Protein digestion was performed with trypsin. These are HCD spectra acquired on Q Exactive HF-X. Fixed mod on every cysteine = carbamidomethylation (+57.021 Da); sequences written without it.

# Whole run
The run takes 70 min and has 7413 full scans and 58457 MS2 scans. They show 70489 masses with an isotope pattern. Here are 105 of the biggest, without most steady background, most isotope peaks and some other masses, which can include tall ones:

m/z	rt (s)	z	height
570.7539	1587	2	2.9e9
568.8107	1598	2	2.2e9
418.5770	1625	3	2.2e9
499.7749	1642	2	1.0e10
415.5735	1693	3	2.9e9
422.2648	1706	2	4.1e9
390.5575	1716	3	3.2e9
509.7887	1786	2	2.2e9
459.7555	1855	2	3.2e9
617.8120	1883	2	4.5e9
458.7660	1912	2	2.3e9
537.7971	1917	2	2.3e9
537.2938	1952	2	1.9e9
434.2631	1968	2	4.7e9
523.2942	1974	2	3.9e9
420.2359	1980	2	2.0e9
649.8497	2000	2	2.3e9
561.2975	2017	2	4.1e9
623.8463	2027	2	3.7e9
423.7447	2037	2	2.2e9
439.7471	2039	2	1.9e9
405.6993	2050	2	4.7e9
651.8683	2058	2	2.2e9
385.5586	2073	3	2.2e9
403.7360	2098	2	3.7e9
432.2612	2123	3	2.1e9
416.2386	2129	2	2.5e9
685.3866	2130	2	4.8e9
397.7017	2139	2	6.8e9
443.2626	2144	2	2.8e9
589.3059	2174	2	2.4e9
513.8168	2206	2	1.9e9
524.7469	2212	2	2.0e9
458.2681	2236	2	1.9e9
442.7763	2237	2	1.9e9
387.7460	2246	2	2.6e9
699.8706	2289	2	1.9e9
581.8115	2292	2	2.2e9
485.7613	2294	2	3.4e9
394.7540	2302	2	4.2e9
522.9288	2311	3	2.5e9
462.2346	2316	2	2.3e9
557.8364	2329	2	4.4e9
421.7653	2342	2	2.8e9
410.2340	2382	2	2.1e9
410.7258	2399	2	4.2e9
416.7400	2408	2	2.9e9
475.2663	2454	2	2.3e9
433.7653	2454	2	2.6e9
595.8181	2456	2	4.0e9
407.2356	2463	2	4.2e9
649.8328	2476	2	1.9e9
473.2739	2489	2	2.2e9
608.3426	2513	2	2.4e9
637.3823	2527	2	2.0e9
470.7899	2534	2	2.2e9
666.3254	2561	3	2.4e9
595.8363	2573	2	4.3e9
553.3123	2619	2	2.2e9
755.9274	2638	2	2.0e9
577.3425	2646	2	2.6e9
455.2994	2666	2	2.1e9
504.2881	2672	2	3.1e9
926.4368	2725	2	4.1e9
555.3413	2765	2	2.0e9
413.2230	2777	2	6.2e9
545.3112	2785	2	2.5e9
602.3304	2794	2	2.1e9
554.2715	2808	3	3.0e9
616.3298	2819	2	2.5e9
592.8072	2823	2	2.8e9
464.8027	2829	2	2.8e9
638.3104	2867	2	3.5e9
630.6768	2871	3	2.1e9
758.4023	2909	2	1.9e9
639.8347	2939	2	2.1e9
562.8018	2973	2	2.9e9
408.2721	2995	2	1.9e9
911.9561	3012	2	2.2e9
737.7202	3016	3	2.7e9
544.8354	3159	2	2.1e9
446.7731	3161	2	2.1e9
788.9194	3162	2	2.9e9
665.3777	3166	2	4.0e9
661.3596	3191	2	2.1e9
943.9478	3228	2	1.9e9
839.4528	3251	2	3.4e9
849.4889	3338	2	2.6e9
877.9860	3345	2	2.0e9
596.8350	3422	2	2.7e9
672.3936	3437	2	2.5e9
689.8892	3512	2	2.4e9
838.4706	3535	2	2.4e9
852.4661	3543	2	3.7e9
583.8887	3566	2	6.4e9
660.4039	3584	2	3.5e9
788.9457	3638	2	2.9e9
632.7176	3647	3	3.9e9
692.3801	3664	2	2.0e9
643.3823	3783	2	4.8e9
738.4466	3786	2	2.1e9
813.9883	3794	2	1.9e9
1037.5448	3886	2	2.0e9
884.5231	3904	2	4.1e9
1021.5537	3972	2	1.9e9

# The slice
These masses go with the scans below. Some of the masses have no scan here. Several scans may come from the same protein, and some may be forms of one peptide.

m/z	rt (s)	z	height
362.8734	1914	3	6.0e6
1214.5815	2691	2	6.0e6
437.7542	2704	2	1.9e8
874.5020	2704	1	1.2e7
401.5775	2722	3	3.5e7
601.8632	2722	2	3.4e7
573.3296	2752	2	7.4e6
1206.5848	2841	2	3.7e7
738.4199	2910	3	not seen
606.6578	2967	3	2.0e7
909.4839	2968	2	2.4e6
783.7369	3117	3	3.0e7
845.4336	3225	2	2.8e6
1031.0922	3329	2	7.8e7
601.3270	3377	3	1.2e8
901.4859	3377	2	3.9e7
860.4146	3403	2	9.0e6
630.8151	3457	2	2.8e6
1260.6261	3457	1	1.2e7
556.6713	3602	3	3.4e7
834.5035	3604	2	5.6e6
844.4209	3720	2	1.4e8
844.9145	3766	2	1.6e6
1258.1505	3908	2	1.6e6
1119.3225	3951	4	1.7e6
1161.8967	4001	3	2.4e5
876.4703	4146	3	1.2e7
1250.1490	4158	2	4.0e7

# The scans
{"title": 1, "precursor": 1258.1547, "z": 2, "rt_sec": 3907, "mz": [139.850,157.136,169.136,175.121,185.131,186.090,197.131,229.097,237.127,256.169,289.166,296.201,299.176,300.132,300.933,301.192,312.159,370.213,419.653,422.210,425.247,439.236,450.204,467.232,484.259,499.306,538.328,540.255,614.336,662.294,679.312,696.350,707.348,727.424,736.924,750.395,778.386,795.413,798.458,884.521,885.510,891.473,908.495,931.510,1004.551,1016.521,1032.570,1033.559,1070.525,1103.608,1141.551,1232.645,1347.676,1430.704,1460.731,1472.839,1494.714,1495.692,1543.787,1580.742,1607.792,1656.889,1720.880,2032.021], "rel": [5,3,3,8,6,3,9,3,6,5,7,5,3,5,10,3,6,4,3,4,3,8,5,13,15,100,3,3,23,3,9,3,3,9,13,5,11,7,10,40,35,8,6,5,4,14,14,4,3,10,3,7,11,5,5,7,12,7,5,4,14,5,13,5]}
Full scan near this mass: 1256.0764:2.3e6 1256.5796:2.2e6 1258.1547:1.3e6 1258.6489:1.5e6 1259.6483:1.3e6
Suggested sequence: ALANNPDVLLM[+15.9949]DEAFSALDPLNR
Certainty: 99%
Protein: Quaternary amine transport ATP-binding protein (opuAA, A0A1D2KA31)
Fragment ions:
175.121: y1
289.166: y2
499.306: y4
614.336: y5
727.424: y6
798.458: y7
1032.570: y9
1103.608: y10
1232.645: y11
1347.676: y12
1494.714: y13
1607.792: y14
1720.880: y15
2032.021: y18
1016.521: y18++
185.131: b2
256.169: b3
370.213: b4
484.259: b5
795.413: b8
908.495: b9
1430.704: y13-CH4SO
1543.787: y14-CH4SO
1656.889: y15-CH4SO
467.232: b5-NH3
679.312: b7-NH3
778.386: b8-NH3
891.473: b9-NH3
1004.551: b10-NH3
157.136: a2
186.090: internal AN
229.097: internal NN
299.176: internal LAN
300.132: internal ANN
312.159: internal PDV
425.247: internal PDVL
538.328: internal PDVLL

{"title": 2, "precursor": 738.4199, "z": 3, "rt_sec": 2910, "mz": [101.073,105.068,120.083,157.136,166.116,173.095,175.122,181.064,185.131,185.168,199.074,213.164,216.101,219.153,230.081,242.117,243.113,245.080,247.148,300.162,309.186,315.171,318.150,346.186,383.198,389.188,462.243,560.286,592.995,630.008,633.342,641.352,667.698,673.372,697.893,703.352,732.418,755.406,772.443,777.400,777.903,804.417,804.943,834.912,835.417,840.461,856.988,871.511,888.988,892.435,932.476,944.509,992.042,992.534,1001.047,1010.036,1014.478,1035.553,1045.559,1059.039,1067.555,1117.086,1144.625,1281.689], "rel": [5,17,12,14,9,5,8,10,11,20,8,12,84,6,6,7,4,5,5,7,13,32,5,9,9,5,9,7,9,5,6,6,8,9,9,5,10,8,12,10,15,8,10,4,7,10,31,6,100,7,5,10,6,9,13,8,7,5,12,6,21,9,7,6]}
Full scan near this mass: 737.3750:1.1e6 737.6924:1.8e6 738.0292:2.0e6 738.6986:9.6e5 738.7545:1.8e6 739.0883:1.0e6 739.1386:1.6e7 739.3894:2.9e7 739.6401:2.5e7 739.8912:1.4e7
Suggested sequence: unassigned

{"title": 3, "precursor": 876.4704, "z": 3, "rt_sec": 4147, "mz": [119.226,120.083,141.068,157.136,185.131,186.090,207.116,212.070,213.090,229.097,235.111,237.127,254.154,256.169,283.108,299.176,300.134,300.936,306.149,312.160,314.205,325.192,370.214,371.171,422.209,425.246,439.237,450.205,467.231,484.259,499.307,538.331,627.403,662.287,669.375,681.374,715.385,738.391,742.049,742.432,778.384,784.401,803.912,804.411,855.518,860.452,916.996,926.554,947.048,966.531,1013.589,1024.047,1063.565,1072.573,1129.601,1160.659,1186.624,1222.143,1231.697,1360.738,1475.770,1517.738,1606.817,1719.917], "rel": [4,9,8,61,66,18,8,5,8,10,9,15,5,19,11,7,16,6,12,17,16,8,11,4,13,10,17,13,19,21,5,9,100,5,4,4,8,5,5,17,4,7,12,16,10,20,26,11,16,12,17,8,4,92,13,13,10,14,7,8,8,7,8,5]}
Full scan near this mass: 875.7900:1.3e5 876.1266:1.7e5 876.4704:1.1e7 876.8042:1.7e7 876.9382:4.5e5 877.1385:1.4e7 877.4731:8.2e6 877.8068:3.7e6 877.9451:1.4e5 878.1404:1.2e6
Relative to scan 1, the neutral mass is about 112.09 Da heavier. Recurring here: scan 1's b2, b3, b4 and b5. Moved by the same mass, divided by the ion's charge: that scan's y13 to 1606.817 (y14 here), y18++ to 1072.573 (y19++ here).
Suggested sequence: ALANNPDVLLMDEAFSALDPLNRK
Certainty: 99%
Protein: Quaternary amine transport ATP-binding protein (opuAA, A0A1D2KA31)
Fragment ions:
627.403: y5
314.205: y5++
742.432: y6
855.518: y7
926.554: y8
1013.589: y9
1160.659: y10
1231.697: y11
1360.738: y12
1475.770: y13
738.391: y13++
1606.817: y14
803.912: y14++
860.452: y15++
916.996: y16++
966.531: y17++
1024.047: y18++
1072.573: y19++
1129.601: y20++
1186.624: y21++
1222.143: y22++
185.131: b2
256.169: b3
370.214: b4
484.259: b5
1063.565: y19-H2O++
467.231: b5-NH3
778.384: b8-NH3
157.136: a2
186.090: internal AN
207.116: internal FS-CO
213.090: internal PD
229.097: internal NN
235.111: internal FS
299.176: internal LAN
300.134: internal ANN
306.149: internal AFS
312.160: internal PDV
325.192: internal PLN
425.246: internal PDVL
538.331: internal PDVLL
669.375: internal PDVLLM
120.083: immonium F
804.411: y14++ isotope

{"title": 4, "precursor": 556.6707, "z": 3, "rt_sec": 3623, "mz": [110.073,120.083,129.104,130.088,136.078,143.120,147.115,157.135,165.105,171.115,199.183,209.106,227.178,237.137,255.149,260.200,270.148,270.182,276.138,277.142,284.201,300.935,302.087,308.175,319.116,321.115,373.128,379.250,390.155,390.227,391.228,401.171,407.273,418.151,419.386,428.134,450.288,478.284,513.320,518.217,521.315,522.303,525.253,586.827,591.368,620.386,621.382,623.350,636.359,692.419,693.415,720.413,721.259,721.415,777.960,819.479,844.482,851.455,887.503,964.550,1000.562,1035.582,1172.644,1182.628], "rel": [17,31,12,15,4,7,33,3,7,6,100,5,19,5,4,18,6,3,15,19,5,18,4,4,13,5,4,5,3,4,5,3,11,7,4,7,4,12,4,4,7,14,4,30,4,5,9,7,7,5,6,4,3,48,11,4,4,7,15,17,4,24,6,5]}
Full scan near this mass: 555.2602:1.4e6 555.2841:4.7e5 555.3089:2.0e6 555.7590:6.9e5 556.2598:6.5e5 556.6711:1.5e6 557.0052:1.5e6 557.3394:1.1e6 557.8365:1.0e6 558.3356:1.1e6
Suggested sequence: LIGIVHALEVSEFIK
Certainty: 99%
Protein: Quaternary amine transport ATP-binding protein (opuAA, A0A1D2KA31)
Fragment ions:
147.115: y1
260.200: y2
407.273: y3
623.350: y5
851.455: y7
964.550: y8
1035.582: y9
1172.644: y10
586.827: y10++
636.359: y11++
721.415: y13++
777.960: y14++
227.178: b2
284.201: b3
129.104: y1-H2O
130.088: y1-NH3
199.183: a2
143.120: internal IG-CO
171.115: internal IG
209.106: internal HA
237.137: internal VH
308.175: internal VHA
110.073: immonium H
120.083: immonium F

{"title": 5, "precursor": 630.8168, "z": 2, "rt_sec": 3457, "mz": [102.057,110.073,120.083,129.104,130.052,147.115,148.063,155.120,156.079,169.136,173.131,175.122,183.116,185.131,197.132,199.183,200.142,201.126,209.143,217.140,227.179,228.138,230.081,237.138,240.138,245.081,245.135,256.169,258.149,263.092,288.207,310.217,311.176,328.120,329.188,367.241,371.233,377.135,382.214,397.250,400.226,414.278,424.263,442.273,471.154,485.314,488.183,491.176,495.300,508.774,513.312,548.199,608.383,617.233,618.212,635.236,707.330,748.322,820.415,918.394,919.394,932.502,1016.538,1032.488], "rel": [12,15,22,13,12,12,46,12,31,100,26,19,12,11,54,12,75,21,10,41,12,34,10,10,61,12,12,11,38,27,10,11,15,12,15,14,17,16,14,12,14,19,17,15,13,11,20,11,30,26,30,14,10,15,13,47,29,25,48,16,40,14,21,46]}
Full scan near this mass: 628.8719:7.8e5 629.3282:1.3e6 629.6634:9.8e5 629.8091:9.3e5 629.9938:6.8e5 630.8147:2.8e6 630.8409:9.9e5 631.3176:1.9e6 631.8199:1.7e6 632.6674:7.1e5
Suggested sequence: GSLLAALSGNGGDE
Certainty: 99%
Protein: Quaternary amine transport ATP-binding protein (opuAA, A0A1D2KA31)
Fragment ions:
148.063: y1
263.092: y2
377.135: y4
491.176: y5
548.199: y6
635.236: y7
748.322: y8
258.149: b3
371.233: b4
442.273: b5
513.312: b6
130.052: y1-H2O
245.081: y2-H2O
618.212: y7-NH3
240.138: b3-H2O
424.263: b5-H2O
495.300: b6-H2O
608.383: b7-H2O
414.278: a5
485.314: a6
230.081: internal GGD
256.169: internal LAA
329.188: internal ALSG
102.057: immonium E

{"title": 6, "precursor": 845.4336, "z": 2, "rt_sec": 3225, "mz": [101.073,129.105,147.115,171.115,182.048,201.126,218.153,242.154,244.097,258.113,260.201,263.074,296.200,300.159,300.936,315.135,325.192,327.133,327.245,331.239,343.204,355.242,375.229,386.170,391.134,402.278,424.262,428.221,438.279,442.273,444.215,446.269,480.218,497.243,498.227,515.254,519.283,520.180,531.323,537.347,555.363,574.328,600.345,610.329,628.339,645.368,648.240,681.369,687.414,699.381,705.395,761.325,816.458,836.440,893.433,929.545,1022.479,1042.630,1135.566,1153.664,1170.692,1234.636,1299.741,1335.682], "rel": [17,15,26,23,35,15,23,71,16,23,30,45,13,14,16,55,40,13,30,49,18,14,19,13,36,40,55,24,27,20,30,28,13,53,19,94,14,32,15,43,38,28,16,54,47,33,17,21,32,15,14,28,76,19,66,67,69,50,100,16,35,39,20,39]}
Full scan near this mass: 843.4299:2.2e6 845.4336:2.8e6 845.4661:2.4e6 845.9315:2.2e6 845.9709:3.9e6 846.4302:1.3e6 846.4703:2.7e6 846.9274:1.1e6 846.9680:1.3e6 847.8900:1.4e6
Suggested sequence: DM[+15.9949]QEQLIELQADLK
Certainty: 99%
Protein: Quaternary amine transport ATP-binding protein (opuAA, A0A1D2KA31)
Fragment ions:
147.115: y1
260.201: y2
375.229: y3
446.269: y4
574.328: y5
687.414: y6
816.458: y7
929.545: y8
1042.630: y9
1170.692: y10
1299.741: y11
263.074: b2
391.134: b3
520.180: b4
648.240: b5
761.325: b6
129.105: y1-H2O
1153.664: y10-NH3
705.395: y12-H2O++
327.133: b3-CH4SO
300.159: internal ADL
315.135: internal QAD
355.242: internal QLI
386.170: internal QEQ
428.221: internal LQAD
101.073: immonium Q

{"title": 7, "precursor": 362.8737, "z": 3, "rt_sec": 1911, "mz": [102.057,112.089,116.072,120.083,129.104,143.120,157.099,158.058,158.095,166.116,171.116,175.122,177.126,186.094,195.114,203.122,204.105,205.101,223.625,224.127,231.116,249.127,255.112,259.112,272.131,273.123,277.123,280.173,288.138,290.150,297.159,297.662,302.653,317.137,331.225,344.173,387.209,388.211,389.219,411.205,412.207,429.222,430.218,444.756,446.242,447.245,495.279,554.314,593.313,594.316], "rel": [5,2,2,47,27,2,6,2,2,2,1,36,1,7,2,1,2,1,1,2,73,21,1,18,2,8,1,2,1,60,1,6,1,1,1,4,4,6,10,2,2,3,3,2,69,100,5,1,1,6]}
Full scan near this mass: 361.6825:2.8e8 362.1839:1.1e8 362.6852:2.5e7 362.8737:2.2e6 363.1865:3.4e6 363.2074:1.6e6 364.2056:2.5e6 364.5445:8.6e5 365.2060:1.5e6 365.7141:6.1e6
Suggested sequence: PTTIDIDRR
Certainty: 50%
Protein: Quaternary amine transport ATP-binding protein (opuAA, A0A1D2KA31), if the peptide is right
Fragment ions:
175.122: y1
331.225: y2
166.116: y2++
280.173: y4++
444.756: y7++
495.279: y8++
158.095: y1-NH3
171.116: a2
112.089: immonium R-NH3

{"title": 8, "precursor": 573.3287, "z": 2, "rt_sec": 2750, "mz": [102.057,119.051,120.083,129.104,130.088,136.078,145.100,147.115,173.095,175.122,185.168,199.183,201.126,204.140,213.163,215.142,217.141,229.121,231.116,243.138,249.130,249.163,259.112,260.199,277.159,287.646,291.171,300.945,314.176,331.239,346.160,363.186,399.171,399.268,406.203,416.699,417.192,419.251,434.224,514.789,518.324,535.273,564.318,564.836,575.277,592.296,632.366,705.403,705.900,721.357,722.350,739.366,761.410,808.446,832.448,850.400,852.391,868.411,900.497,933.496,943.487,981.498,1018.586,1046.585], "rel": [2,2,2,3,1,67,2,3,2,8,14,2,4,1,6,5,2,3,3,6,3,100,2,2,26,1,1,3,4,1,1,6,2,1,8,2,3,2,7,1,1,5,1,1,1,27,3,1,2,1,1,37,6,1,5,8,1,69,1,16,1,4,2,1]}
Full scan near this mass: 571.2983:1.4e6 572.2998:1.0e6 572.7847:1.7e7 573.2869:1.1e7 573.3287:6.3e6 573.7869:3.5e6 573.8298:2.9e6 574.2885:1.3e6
Suggested sequence: VLTAENVMIR
Certainty: 90%
Protein: Quaternary amine transport ATP-binding protein (opuAA, A0A1D2KA31)
Fragment ions:
175.122: y1
419.251: y3
518.324: y4
632.366: y5
761.410: y6
832.448: y7
933.496: y8
1046.585: y9
213.163: b2
514.789: y9-H2O++
185.168: a2
102.057: immonium E

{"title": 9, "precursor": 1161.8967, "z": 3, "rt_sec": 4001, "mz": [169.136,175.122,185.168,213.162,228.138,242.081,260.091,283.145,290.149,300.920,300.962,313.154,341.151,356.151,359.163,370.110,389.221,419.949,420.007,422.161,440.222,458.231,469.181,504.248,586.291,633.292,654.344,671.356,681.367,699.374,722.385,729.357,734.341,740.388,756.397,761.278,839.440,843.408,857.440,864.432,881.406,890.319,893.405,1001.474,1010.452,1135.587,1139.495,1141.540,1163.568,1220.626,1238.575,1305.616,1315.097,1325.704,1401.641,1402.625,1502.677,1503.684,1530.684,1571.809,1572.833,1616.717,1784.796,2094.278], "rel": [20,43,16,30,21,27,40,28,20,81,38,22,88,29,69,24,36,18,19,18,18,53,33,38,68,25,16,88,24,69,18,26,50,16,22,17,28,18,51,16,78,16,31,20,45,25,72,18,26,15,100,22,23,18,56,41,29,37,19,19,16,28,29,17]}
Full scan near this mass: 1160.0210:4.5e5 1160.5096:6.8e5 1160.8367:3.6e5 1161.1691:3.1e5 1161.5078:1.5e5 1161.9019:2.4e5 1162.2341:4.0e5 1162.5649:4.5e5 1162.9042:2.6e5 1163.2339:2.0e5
Suggested sequence: DGSVVQIGTPEEILM[+15.9949]NPANTYVEEFTEDVDR
Certainty: 99%
Protein: Quaternary amine transport ATP-binding protein (opuAA, A0A1D2KA31)
Fragment ions:
175.122: y1
290.149: y2
389.221: y3
504.248: y4
633.292: y5
734.341: y6
881.406: y7
1010.452: y8
1139.495: y9
1238.575: y10
1401.641: y11
1502.677: y12
1616.717: y13
1784.796: y15
260.091: b3
359.163: b4
458.231: b5
586.291: b6
699.374: b7
756.397: b8
857.440: b9
1305.616: y22-NH3++
242.081: b3-H2O
341.151: b4-H2O
440.222: b5-H2O
681.367: b7-H2O
839.440: b9-H2O
228.138: internal VQ
283.145: internal NPA
356.151: internal PEE
729.357: internal PEEILM[+15.9949]
1503.684: y12 isotope

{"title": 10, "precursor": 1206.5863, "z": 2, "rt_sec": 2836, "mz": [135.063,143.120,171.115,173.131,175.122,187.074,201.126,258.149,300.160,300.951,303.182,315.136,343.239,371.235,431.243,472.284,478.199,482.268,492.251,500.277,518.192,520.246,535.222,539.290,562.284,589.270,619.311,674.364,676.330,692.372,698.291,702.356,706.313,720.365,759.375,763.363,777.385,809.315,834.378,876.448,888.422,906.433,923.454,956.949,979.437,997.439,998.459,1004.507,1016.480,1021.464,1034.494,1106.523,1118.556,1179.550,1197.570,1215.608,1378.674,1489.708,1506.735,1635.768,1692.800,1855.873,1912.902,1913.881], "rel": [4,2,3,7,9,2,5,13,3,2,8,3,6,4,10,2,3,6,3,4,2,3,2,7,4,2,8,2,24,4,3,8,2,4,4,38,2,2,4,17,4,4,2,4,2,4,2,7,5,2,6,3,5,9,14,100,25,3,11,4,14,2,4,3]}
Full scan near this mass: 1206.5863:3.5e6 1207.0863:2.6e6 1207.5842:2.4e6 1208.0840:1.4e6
Suggested sequence: TVGLEGYGEQYPNQLSGGMQQR
Certainty: 99%
Protein: Quaternary amine transport ATP-binding protein (opuAA, A0A1D2KA31)
Fragment ions:
175.122: y1
303.182: y2
431.243: y3
562.284: y4
619.311: y5
676.330: y6
763.363: y7
876.448: y8
1004.507: y9
1118.556: y10
1215.608: y11
1378.674: y12
1506.735: y13
1635.768: y14
1692.800: y15
1855.873: y16
1912.902: y17
956.949: y17++
1021.464: y18++
1106.523: y20++
201.126: b2
258.149: b3
371.235: b4
500.277: b5
720.365: b7
777.385: b8
906.433: b9
1034.494: b10
1489.708: y13-NH3
482.268: b5-H2O
539.290: b6-H2O
702.356: b7-H2O
759.375: b8-H2O
888.422: b9-H2O
1016.480: b10-H2O
1179.550: b11-H2O
173.131: a2
343.239: a4
472.284: a5
692.372: a7
1197.570: precursor-H2O++
143.120: internal GL-CO
171.115: internal GL
187.074: internal EG
300.160: internal GLE
315.136: internal GEQ
478.199: internal YGEQ

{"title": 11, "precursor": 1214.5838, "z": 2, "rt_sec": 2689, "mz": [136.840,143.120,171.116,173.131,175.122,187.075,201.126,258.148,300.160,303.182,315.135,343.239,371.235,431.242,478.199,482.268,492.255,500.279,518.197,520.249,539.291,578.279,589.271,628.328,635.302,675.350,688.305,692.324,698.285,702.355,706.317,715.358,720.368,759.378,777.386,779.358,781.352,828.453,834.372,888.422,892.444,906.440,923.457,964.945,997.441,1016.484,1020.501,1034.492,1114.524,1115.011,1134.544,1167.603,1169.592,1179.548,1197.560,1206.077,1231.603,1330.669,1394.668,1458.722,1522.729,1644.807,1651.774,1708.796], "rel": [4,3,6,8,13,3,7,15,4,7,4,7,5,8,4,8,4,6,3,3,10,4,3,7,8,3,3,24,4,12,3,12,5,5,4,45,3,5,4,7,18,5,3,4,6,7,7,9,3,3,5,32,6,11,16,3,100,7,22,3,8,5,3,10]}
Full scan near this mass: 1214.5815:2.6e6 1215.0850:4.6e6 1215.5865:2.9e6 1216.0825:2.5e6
Relative to scan 10, this peptide measures about 16.00 Da heavier. Recurring here: that scan's b5, b7, b8, b9, b10, y1, y2 and y3. Shifted by that mass: that scan's y4 to 578.279, y5 to 635.302, y6 to 692.324, y7 to 779.358, y8 to 892.444.
Suggested sequence: TVGLEGYGEQYPNQLSGGM[+15.9949]QQR
Certainty: 99%
Protein: Quaternary amine transport ATP-binding protein (opuAA, A0A1D2KA31)
Fragment ions:
175.122: y1
303.182: y2
431.242: y3
578.279: y4
635.302: y5
692.324: y6
779.358: y7
892.444: y8
1020.501: y9
1134.544: y10
1231.603: y11
1394.668: y12
1522.729: y13
1651.774: y14
1708.796: y15
964.945: y17++
1114.524: y20++
201.126: b2
258.148: b3
371.235: b4
500.279: b5
720.368: b7
777.386: b8
906.440: b9
1034.492: b10
1197.560: b11
628.328: y6-CH4SO
715.358: y7-CH4SO
1167.603: y11-CH4SO
1330.669: y12-CH4SO
1458.722: y13-CH4SO
1644.807: y15-CH4SO
482.268: b5-H2O
539.291: b6-H2O
702.355: b7-H2O
759.378: b8-H2O
888.422: b9-H2O
1016.484: b10-H2O
1179.548: b11-H2O
173.131: a2
343.239: a4
1206.077: precursor-NH3++
143.120: internal GL-CO
171.116: internal GL
187.075: internal EG
300.160: internal GLE
315.135: internal GEQ
478.199: internal YGEQ

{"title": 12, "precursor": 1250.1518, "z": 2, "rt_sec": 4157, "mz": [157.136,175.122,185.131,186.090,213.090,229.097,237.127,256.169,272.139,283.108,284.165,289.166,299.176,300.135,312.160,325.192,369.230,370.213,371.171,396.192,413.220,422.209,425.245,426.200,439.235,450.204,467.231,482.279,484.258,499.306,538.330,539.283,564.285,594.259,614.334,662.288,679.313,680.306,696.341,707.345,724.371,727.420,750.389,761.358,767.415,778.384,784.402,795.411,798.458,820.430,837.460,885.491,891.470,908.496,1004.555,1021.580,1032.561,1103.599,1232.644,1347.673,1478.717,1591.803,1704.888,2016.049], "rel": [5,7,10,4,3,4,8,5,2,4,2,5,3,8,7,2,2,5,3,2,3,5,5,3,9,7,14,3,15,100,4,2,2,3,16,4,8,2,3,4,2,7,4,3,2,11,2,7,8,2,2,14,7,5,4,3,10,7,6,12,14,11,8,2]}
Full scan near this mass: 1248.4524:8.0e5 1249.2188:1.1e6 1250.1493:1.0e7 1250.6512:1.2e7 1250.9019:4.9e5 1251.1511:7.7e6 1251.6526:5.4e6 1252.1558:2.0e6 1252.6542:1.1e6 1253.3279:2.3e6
Relative to scan 1, this peptide measures about 16.01 Da lighter. The peaks in common include that scan's y4, y5, y6, y7, y9, y10, y11 and y12. Shifted by that mass: scan 1's y13 to 1478.717, y14 to 1591.803, y15 to 1704.888, y18 to 2016.049.
Suggested sequence: ALANNPDVLLMDEAFSALDPLNR
Certainty: 99%
Protein: Quaternary amine transport ATP-binding protein (opuAA, A0A1D2KA31)
Fragment ions:
175.122: y1
289.166: y2
499.306: y4
614.334: y5
727.420: y6
798.458: y7
885.491: y8
1032.561: y9
1103.599: y10
1232.644: y11
1347.673: y12
1478.717: y13
1591.803: y14
1704.888: y15
2016.049: y18
185.131: b2
256.169: b3
370.213: b4
484.258: b5
696.341: b7
795.411: b8
908.496: b9
1021.580: b10
272.139: y2-NH3
482.279: y4-NH3
467.231: b5-NH3
564.285: b6-NH3
679.313: b7-NH3
778.384: b8-NH3
891.470: b9-NH3
1004.555: b10-NH3
157.136: a2
767.415: a8
186.090: internal AN
213.090: internal PD
229.097: internal NN
299.176: internal LAN
300.135: internal ANN
312.160: internal PDV
325.192: internal PLN
413.220: internal LANN
425.245: internal PDVL
538.330: internal PDVLL

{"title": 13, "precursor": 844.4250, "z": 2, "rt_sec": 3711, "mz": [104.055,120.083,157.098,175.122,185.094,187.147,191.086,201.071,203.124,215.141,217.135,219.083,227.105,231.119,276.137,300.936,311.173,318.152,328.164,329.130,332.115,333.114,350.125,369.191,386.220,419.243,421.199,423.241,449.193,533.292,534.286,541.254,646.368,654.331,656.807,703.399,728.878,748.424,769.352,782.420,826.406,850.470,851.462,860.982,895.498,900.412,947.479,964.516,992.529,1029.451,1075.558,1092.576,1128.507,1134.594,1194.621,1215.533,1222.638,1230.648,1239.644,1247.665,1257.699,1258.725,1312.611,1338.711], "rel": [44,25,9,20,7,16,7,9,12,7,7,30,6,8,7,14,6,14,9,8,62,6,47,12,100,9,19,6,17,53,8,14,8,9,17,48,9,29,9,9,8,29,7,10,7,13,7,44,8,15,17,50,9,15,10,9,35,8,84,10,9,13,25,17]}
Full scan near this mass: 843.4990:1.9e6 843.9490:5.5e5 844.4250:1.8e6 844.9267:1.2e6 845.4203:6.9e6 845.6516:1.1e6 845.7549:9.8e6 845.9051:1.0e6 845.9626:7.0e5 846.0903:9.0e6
Suggested sequence: MSMVFQNFGLFPNR
Certainty: 99%
Protein: Quaternary amine transport ATP-binding protein (opuAA, A0A1D2KA31)
Fragment ions:
175.122: y1
386.220: y3
533.292: y4
703.399: y6
850.470: y7
964.516: y8
1092.576: y9
1239.644: y10
1338.711: y11
219.083: b2
350.125: b3
449.193: b4
369.191: y3-NH3
947.479: y8-NH3
201.071: b2-H2O
332.115: b3-H2O
191.086: a2
421.199: a4
203.124: internal MV-CO
231.119: internal MV
276.137: internal FQ
318.152: internal SMV
104.055: immonium M
120.083: immonium F
Probable second peptide in the scan: LRPSFFPFTEPSVEMDISCFK [z=3] - y4 541.254, b6 748.424, y7 900.412, y8 1029.451, b10 1222.638, y11 1312.611

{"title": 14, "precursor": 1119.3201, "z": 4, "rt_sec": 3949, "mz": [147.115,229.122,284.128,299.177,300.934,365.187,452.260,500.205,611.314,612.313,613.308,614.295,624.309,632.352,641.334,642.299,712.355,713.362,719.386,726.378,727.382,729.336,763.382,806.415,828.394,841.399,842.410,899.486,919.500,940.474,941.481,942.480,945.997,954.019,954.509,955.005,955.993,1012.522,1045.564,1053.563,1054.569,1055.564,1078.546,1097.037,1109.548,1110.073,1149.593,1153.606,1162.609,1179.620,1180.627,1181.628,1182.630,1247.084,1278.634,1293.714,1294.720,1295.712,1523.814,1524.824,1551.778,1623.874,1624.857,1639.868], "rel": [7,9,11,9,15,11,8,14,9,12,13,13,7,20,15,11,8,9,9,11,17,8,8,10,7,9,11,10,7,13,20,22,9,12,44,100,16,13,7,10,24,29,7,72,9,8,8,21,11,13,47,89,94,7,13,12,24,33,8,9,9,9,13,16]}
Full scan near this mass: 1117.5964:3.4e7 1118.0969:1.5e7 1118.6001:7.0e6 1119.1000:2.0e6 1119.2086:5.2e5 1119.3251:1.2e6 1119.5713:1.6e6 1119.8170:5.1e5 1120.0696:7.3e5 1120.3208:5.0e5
Suggested sequence: unassigned

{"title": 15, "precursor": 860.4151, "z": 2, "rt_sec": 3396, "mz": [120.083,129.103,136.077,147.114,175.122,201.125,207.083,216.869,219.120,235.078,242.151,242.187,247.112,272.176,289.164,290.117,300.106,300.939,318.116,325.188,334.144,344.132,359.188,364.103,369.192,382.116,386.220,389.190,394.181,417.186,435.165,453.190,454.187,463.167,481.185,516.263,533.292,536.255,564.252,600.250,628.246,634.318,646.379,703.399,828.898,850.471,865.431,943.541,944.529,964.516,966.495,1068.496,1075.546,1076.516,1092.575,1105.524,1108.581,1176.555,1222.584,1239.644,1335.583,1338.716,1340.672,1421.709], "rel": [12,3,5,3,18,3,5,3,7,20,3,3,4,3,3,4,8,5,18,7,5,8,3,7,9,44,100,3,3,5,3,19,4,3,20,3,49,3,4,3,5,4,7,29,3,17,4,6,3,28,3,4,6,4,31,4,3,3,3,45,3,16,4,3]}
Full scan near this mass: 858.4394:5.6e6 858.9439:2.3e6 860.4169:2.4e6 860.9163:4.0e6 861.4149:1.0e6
Against scan 13, this peptide measures about 31.98 Da heavier. Recurring here: that scan's y3, y4, y6, y7, y8, y9, y10 and y11. Shifted by that mass: scan 13's b3 to 382.116, b4 to 481.185.
Suggested sequence: M[+15.9949]SM[+15.9949]VFQNFGLFPNR
Certainty: 99%
Protein: Quaternary amine transport ATP-binding protein (opuAA, A0A1D2KA31)
Fragment ions:
175.122: y1
289.164: y2
386.220: y3
533.292: y4
646.379: y5
703.399: y6
850.471: y7
964.516: y8
1092.575: y9
1239.644: y10
1338.716: y11
235.078: b2
382.116: b3
481.185: b4
369.192: y3-NH3
516.263: y4-NH3
1075.546: y9-NH3
318.116: b3-CH4SO
364.103: b3-H2O
417.186: b4-CH4SO
207.083: a2
453.190: a4
120.083: immonium F

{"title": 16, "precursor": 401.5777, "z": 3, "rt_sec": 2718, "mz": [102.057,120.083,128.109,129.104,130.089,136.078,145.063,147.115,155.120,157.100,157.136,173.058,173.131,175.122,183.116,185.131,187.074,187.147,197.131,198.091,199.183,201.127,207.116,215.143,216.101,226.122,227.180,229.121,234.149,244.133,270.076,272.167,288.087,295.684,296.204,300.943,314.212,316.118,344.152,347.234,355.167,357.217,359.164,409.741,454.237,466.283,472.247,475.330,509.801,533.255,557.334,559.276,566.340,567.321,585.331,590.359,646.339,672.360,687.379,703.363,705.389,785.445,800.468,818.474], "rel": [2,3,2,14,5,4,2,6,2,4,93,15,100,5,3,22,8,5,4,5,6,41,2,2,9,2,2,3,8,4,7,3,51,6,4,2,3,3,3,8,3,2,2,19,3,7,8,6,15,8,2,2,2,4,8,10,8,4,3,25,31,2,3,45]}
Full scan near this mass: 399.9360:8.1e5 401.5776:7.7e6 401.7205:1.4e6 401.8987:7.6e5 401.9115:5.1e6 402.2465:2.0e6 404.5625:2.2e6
Suggested sequence: ALSLLDDKLSK
Certainty: 99%
Protein: Quaternary amine transport ATP-binding protein (opuAA, A0A1D2KA31)
Fragment ions:
147.115: y1
234.149: y2
347.234: y3
475.330: y4
590.359: y5
295.684: y5++
705.389: y6
818.474: y7
409.741: y7++
466.283: y8++
509.801: y9++
566.340: y10++
185.131: b2
272.167: b3
129.104: y1-H2O
130.089: y1-NH3
687.379: y6-H2O
800.468: y7-H2O
557.334: y10-H2O++
157.136: a2
173.131: internal LS-CO
183.116: internal LS-H2O
199.183: internal LL-CO
201.127: internal LS
227.180: internal LL
229.121: internal LD
244.133: internal DK
314.212: internal LSL
344.152: internal LDD
357.217: internal DKL
359.164: internal DDK
472.247: internal LDDK

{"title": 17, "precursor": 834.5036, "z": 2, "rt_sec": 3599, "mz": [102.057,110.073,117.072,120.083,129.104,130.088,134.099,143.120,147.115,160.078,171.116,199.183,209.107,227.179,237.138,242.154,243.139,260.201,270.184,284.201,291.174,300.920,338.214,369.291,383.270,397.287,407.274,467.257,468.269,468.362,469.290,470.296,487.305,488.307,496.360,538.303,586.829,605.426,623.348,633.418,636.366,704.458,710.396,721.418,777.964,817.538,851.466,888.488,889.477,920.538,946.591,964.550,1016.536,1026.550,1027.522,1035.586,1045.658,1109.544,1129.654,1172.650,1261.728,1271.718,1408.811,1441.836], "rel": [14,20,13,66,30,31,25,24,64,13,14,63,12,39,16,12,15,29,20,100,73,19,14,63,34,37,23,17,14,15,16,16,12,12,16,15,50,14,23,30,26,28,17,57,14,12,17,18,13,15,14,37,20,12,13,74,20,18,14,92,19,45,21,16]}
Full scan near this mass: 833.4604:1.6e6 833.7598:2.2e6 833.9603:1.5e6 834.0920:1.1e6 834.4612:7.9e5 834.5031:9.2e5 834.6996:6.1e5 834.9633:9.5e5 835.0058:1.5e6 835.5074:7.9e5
Same neutral mass as scan 4, at another charge and at about the same time. Shared peaks include that scan's y7, y8, y9, y10, y10++, y11++, y13++ and y14++.
Suggested sequence: LIGIVHALEVSEFIK
Certainty: 99%
Protein: Quaternary amine transport ATP-binding protein (opuAA, A0A1D2KA31)
Fragment ions:
147.115: y1
260.201: y2
407.274: y3
623.348: y5
851.466: y7
964.550: y8
1035.586: y9
1172.650: y10
586.829: y10++
1271.718: y11
636.366: y11++
1441.836: y13
721.418: y13++
777.964: y14++
227.179: b2
284.201: b3
397.287: b4
496.360: b5
633.418: b6
704.458: b7
817.538: b8
946.591: b9
1045.658: b10
1261.728: b12
1408.811: b13
129.104: y1-H2O
130.088: y1-NH3
199.183: a2
369.291: a4
468.362: a5
605.426: a6
143.120: internal IG-CO
171.116: internal IG
209.107: internal HA
237.138: internal VH
243.139: internal LE
270.184: internal GIV
383.270: internal IGIV
102.057: immonium E
110.073: immonium H
120.083: immonium F

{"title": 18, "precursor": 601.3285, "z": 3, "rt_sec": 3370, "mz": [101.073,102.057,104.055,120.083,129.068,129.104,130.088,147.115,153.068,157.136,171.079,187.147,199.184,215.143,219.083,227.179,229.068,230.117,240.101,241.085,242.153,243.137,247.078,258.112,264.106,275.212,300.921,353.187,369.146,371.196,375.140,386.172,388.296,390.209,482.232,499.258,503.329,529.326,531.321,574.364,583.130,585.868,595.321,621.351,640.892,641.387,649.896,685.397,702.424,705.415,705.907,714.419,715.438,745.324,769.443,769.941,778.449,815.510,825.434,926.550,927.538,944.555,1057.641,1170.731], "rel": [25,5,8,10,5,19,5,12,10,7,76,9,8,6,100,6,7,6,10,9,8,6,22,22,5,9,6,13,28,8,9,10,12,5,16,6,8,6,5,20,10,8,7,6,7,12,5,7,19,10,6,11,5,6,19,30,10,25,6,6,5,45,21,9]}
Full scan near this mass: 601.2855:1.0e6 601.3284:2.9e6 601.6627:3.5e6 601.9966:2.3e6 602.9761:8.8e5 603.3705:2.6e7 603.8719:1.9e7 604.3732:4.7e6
Suggested sequence: DMQEQLIELQADLKK
Certainty: 99%
Protein: Quaternary amine transport ATP-binding protein (opuAA, A0A1D2KA31)
Fragment ions:
147.115: y1
275.212: y2
388.296: y3
503.329: y4
574.364: y5
702.424: y6
815.510: y7
944.555: y8
1057.641: y9
529.326: y9++
1170.731: y10
585.868: y10++
649.896: y11++
714.419: y12++
778.449: y13++
247.078: b2
375.140: b3
745.324: b6
129.104: y1-H2O
130.088: y1-NH3
685.397: y6-NH3
926.550: y8-H2O
640.892: y11-H2O++
641.387: y11-NH3++
705.415: y12-H2O++
705.907: y12-NH3++
769.443: y13-H2O++
769.941: y13-NH3++
229.068: b2-H2O
219.083: a2
595.321: precursor-H2O+++
199.184: internal LI-CO
215.143: internal IE-CO
227.179: internal LI
230.117: internal QE-CO
240.101: internal QE-H2O
242.153: internal QL
243.137: internal IE
258.112: internal QE
353.187: internal EQL-H2O
371.196: internal EQL
386.172: internal QEQ
499.258: internal QEQL
101.073: immonium Q
102.057: immonium E
104.055: immonium M

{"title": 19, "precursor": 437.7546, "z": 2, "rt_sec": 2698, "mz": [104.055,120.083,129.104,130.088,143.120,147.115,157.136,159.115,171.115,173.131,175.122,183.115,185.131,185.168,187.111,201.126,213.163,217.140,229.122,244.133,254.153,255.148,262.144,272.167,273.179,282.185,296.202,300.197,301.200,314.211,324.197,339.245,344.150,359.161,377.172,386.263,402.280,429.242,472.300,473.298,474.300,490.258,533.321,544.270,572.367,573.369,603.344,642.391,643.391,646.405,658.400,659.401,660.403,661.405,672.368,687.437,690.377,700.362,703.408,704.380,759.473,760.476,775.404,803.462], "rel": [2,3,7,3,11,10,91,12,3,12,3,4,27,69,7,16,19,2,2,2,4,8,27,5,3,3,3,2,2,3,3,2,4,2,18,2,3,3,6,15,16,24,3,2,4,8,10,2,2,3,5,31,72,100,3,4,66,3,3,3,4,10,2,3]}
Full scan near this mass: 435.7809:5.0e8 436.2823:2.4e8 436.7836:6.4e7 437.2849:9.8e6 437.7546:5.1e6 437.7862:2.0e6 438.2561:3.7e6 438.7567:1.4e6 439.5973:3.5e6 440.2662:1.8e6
Compared with scan 16, the neutral mass is about 328.22 Da lighter. The peaks in common include scan 16's b2, b3 and y1. Moved by the same mass: scan 16's y5 to 262.144 (y2 here), y6 to 377.172 (y3 here), y7 to 490.258 (y4 here).
Suggested sequence: ALSLLDDK
Certainty: 99%
Protein: Quaternary amine transport ATP-binding protein (opuAA, A0A1D2KA31)
Fragment ions:
147.115: y1
262.144: y2
377.172: y3
490.258: y4
603.344: y5
690.377: y6
803.462: y7
185.131: b2
272.167: b3
129.104: y1-H2O
130.088: y1-NH3
244.133: y2-H2O
359.161: y3-H2O
672.368: y6-H2O
254.153: b3-H2O
157.136: a2
429.242: precursor-NH3++
296.202: internal LSL-H2O
314.211: internal LSL
344.150: internal LDD

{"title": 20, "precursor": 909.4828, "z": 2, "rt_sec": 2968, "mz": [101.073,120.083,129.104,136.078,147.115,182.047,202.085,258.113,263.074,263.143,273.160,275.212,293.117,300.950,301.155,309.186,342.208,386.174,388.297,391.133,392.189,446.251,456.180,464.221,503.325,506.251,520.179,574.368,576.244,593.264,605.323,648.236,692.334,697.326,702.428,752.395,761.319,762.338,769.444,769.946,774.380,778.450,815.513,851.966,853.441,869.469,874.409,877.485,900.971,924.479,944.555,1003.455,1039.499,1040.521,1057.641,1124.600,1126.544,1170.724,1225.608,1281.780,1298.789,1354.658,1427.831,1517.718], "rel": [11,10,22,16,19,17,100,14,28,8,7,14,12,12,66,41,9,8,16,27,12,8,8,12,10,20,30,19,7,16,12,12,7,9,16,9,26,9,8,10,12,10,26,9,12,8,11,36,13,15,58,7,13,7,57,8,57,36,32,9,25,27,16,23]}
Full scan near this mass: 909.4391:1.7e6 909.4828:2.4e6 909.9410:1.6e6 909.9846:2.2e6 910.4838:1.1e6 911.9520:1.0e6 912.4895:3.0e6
Relative to scan 18, the neutral mass is about 15.99 Da heavier. Shared peaks include scan 18's y4, y5, y6, y7, y8, y9, y10 and y13++. Shifted by that mass: scan 18's b2 to 263.074, b3 to 391.133, b6 to 761.319.
Suggested sequence: DM[+15.9949]QEQLIELQADLKK
Certainty: 99%
Protein: Quaternary amine transport ATP-binding protein (opuAA, A0A1D2KA31)
Fragment ions:
147.115: y1
275.212: y2
388.297: y3
503.325: y4
574.368: y5
702.428: y6
815.513: y7
944.555: y8
1057.641: y9
1170.724: y10
1298.789: y11
1427.831: y12
778.450: y13++
851.966: y14++
263.074: b2
391.133: b3
520.179: b4
648.236: b5
761.319: b6
874.409: b7
1003.455: b8
129.104: y1-H2O
769.444: y13-H2O++
456.180: b4-CH4SO
697.326: b6-CH4SO
877.485: precursor-CH4SO++
900.971: precursor-NH3++
386.174: internal QEQ
101.073: immonium Q
769.946: y13-H2O++ isotope

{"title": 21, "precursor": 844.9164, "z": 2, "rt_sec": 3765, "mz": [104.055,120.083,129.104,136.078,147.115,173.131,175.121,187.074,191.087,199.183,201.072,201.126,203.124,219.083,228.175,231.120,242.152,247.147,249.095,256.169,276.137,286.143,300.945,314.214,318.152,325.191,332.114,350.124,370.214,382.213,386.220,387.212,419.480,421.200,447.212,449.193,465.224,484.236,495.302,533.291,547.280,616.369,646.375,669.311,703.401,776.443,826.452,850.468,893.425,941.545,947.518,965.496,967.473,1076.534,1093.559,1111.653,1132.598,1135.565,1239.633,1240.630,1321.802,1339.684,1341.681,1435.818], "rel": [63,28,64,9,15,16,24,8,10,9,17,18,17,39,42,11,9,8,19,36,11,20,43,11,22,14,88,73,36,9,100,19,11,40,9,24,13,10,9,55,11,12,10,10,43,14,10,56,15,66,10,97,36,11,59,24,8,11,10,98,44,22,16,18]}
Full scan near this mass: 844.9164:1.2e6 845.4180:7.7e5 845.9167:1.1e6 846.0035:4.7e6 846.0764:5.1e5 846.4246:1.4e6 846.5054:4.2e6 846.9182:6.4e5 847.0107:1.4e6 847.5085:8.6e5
Against scan 13, the neutral mass is about 0.98 Da heavier. Recurring here: scan 13's b2, b3, b4, y1, y3, y4, y6 and y7. Moved by the same mass: that scan's y8 to 965.496, y9 to 1093.559, y10 to 1240.630, y11 to 1339.684.
Suggested sequence: MSMVFQN[+0.9840]FGLFPNR
Certainty: 99%
Protein: Quaternary amine transport ATP-binding protein (opuAA, A0A1D2KA31)
Fragment ions:
175.121: y1
386.220: y3
533.291: y4
646.375: y5
703.401: y6
850.468: y7
965.496: y8
1093.559: y9
547.280: y9++
1240.630: y10
1339.684: y11
219.083: b2
350.124: b3
449.193: b4
1076.534: y9-NH3
201.072: b2-H2O
332.114: b3-H2O
191.087: a2
421.200: a4
203.124: internal MV-CO
231.120: internal MV
247.147: internal VF
276.137: internal FQ
318.152: internal SMV
465.224: internal SMVF
104.055: immonium M
120.083: immonium F

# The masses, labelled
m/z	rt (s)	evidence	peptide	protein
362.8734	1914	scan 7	PTTIDIDRR (only a guess)	opuAA, if the peptide is right
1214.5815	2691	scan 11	TVGLEGYGEQYPNQLSGGM[+15.9949]QQR	opuAA
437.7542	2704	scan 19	ALSLLDDK	opuAA
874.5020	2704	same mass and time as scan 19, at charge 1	ALSLLDDK	opuAA
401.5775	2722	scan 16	ALSLLDDKLSK	opuAA
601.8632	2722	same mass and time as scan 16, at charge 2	ALSLLDDKLSK	opuAA
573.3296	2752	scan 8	VLTAENVMIR	opuAA
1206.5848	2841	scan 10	TVGLEGYGEQYPNQLSGGMQQR	opuAA
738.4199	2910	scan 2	unlabelled	-
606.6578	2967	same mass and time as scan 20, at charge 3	DM[+15.9949]QEQLIELQADLKK	opuAA
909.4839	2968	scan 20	DM[+15.9949]QEQLIELQADLKK	opuAA
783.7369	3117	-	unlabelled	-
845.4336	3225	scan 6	DM[+15.9949]QEQLIELQADLK	opuAA
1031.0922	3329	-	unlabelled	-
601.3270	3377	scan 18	DMQEQLIELQADLKK	opuAA
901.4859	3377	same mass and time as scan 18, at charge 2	DMQEQLIELQADLKK	opuAA
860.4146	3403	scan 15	M[+15.9949]SM[+15.9949]VFQNFGLFPNR	opuAA
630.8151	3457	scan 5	GSLLAALSGNGGDE	opuAA
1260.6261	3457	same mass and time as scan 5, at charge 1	GSLLAALSGNGGDE	opuAA
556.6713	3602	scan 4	LIGIVHALEVSEFIK	opuAA
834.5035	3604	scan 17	LIGIVHALEVSEFIK	opuAA
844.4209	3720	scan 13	MSMVFQNFGLFPNR	opuAA
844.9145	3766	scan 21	MSMVFQN[+0.9840]FGLFPNR	opuAA
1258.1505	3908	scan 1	ALANNPDVLLM[+15.9949]DEAFSALDPLNR	opuAA
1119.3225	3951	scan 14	unlabelled	-
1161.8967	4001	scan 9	DGSVVQIGTPEEILM[+15.9949]NPANTYVEEFTEDVDR	opuAA
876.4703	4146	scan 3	ALANNPDVLLMDEAFSALDPLNRK	opuAA
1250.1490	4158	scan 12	ALANNPDVLLMDEAFSALDPLNR	opuAA

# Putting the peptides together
- Scans 1, 3, 4, 5, 6, 8, 9, 10, 11, 12, 13, 15, 16, 17, 18, 19, 20 and 21: 12 peptides of Quaternary amine transport ATP-binding protein (opuAA, A0A1D2KA31). These scans cover residues 20-30, 107-120, 150-171, 177-215, 239-269, 272-281, 315-329 and 381-394 of its 394 residues. Scan 7 may belong here too.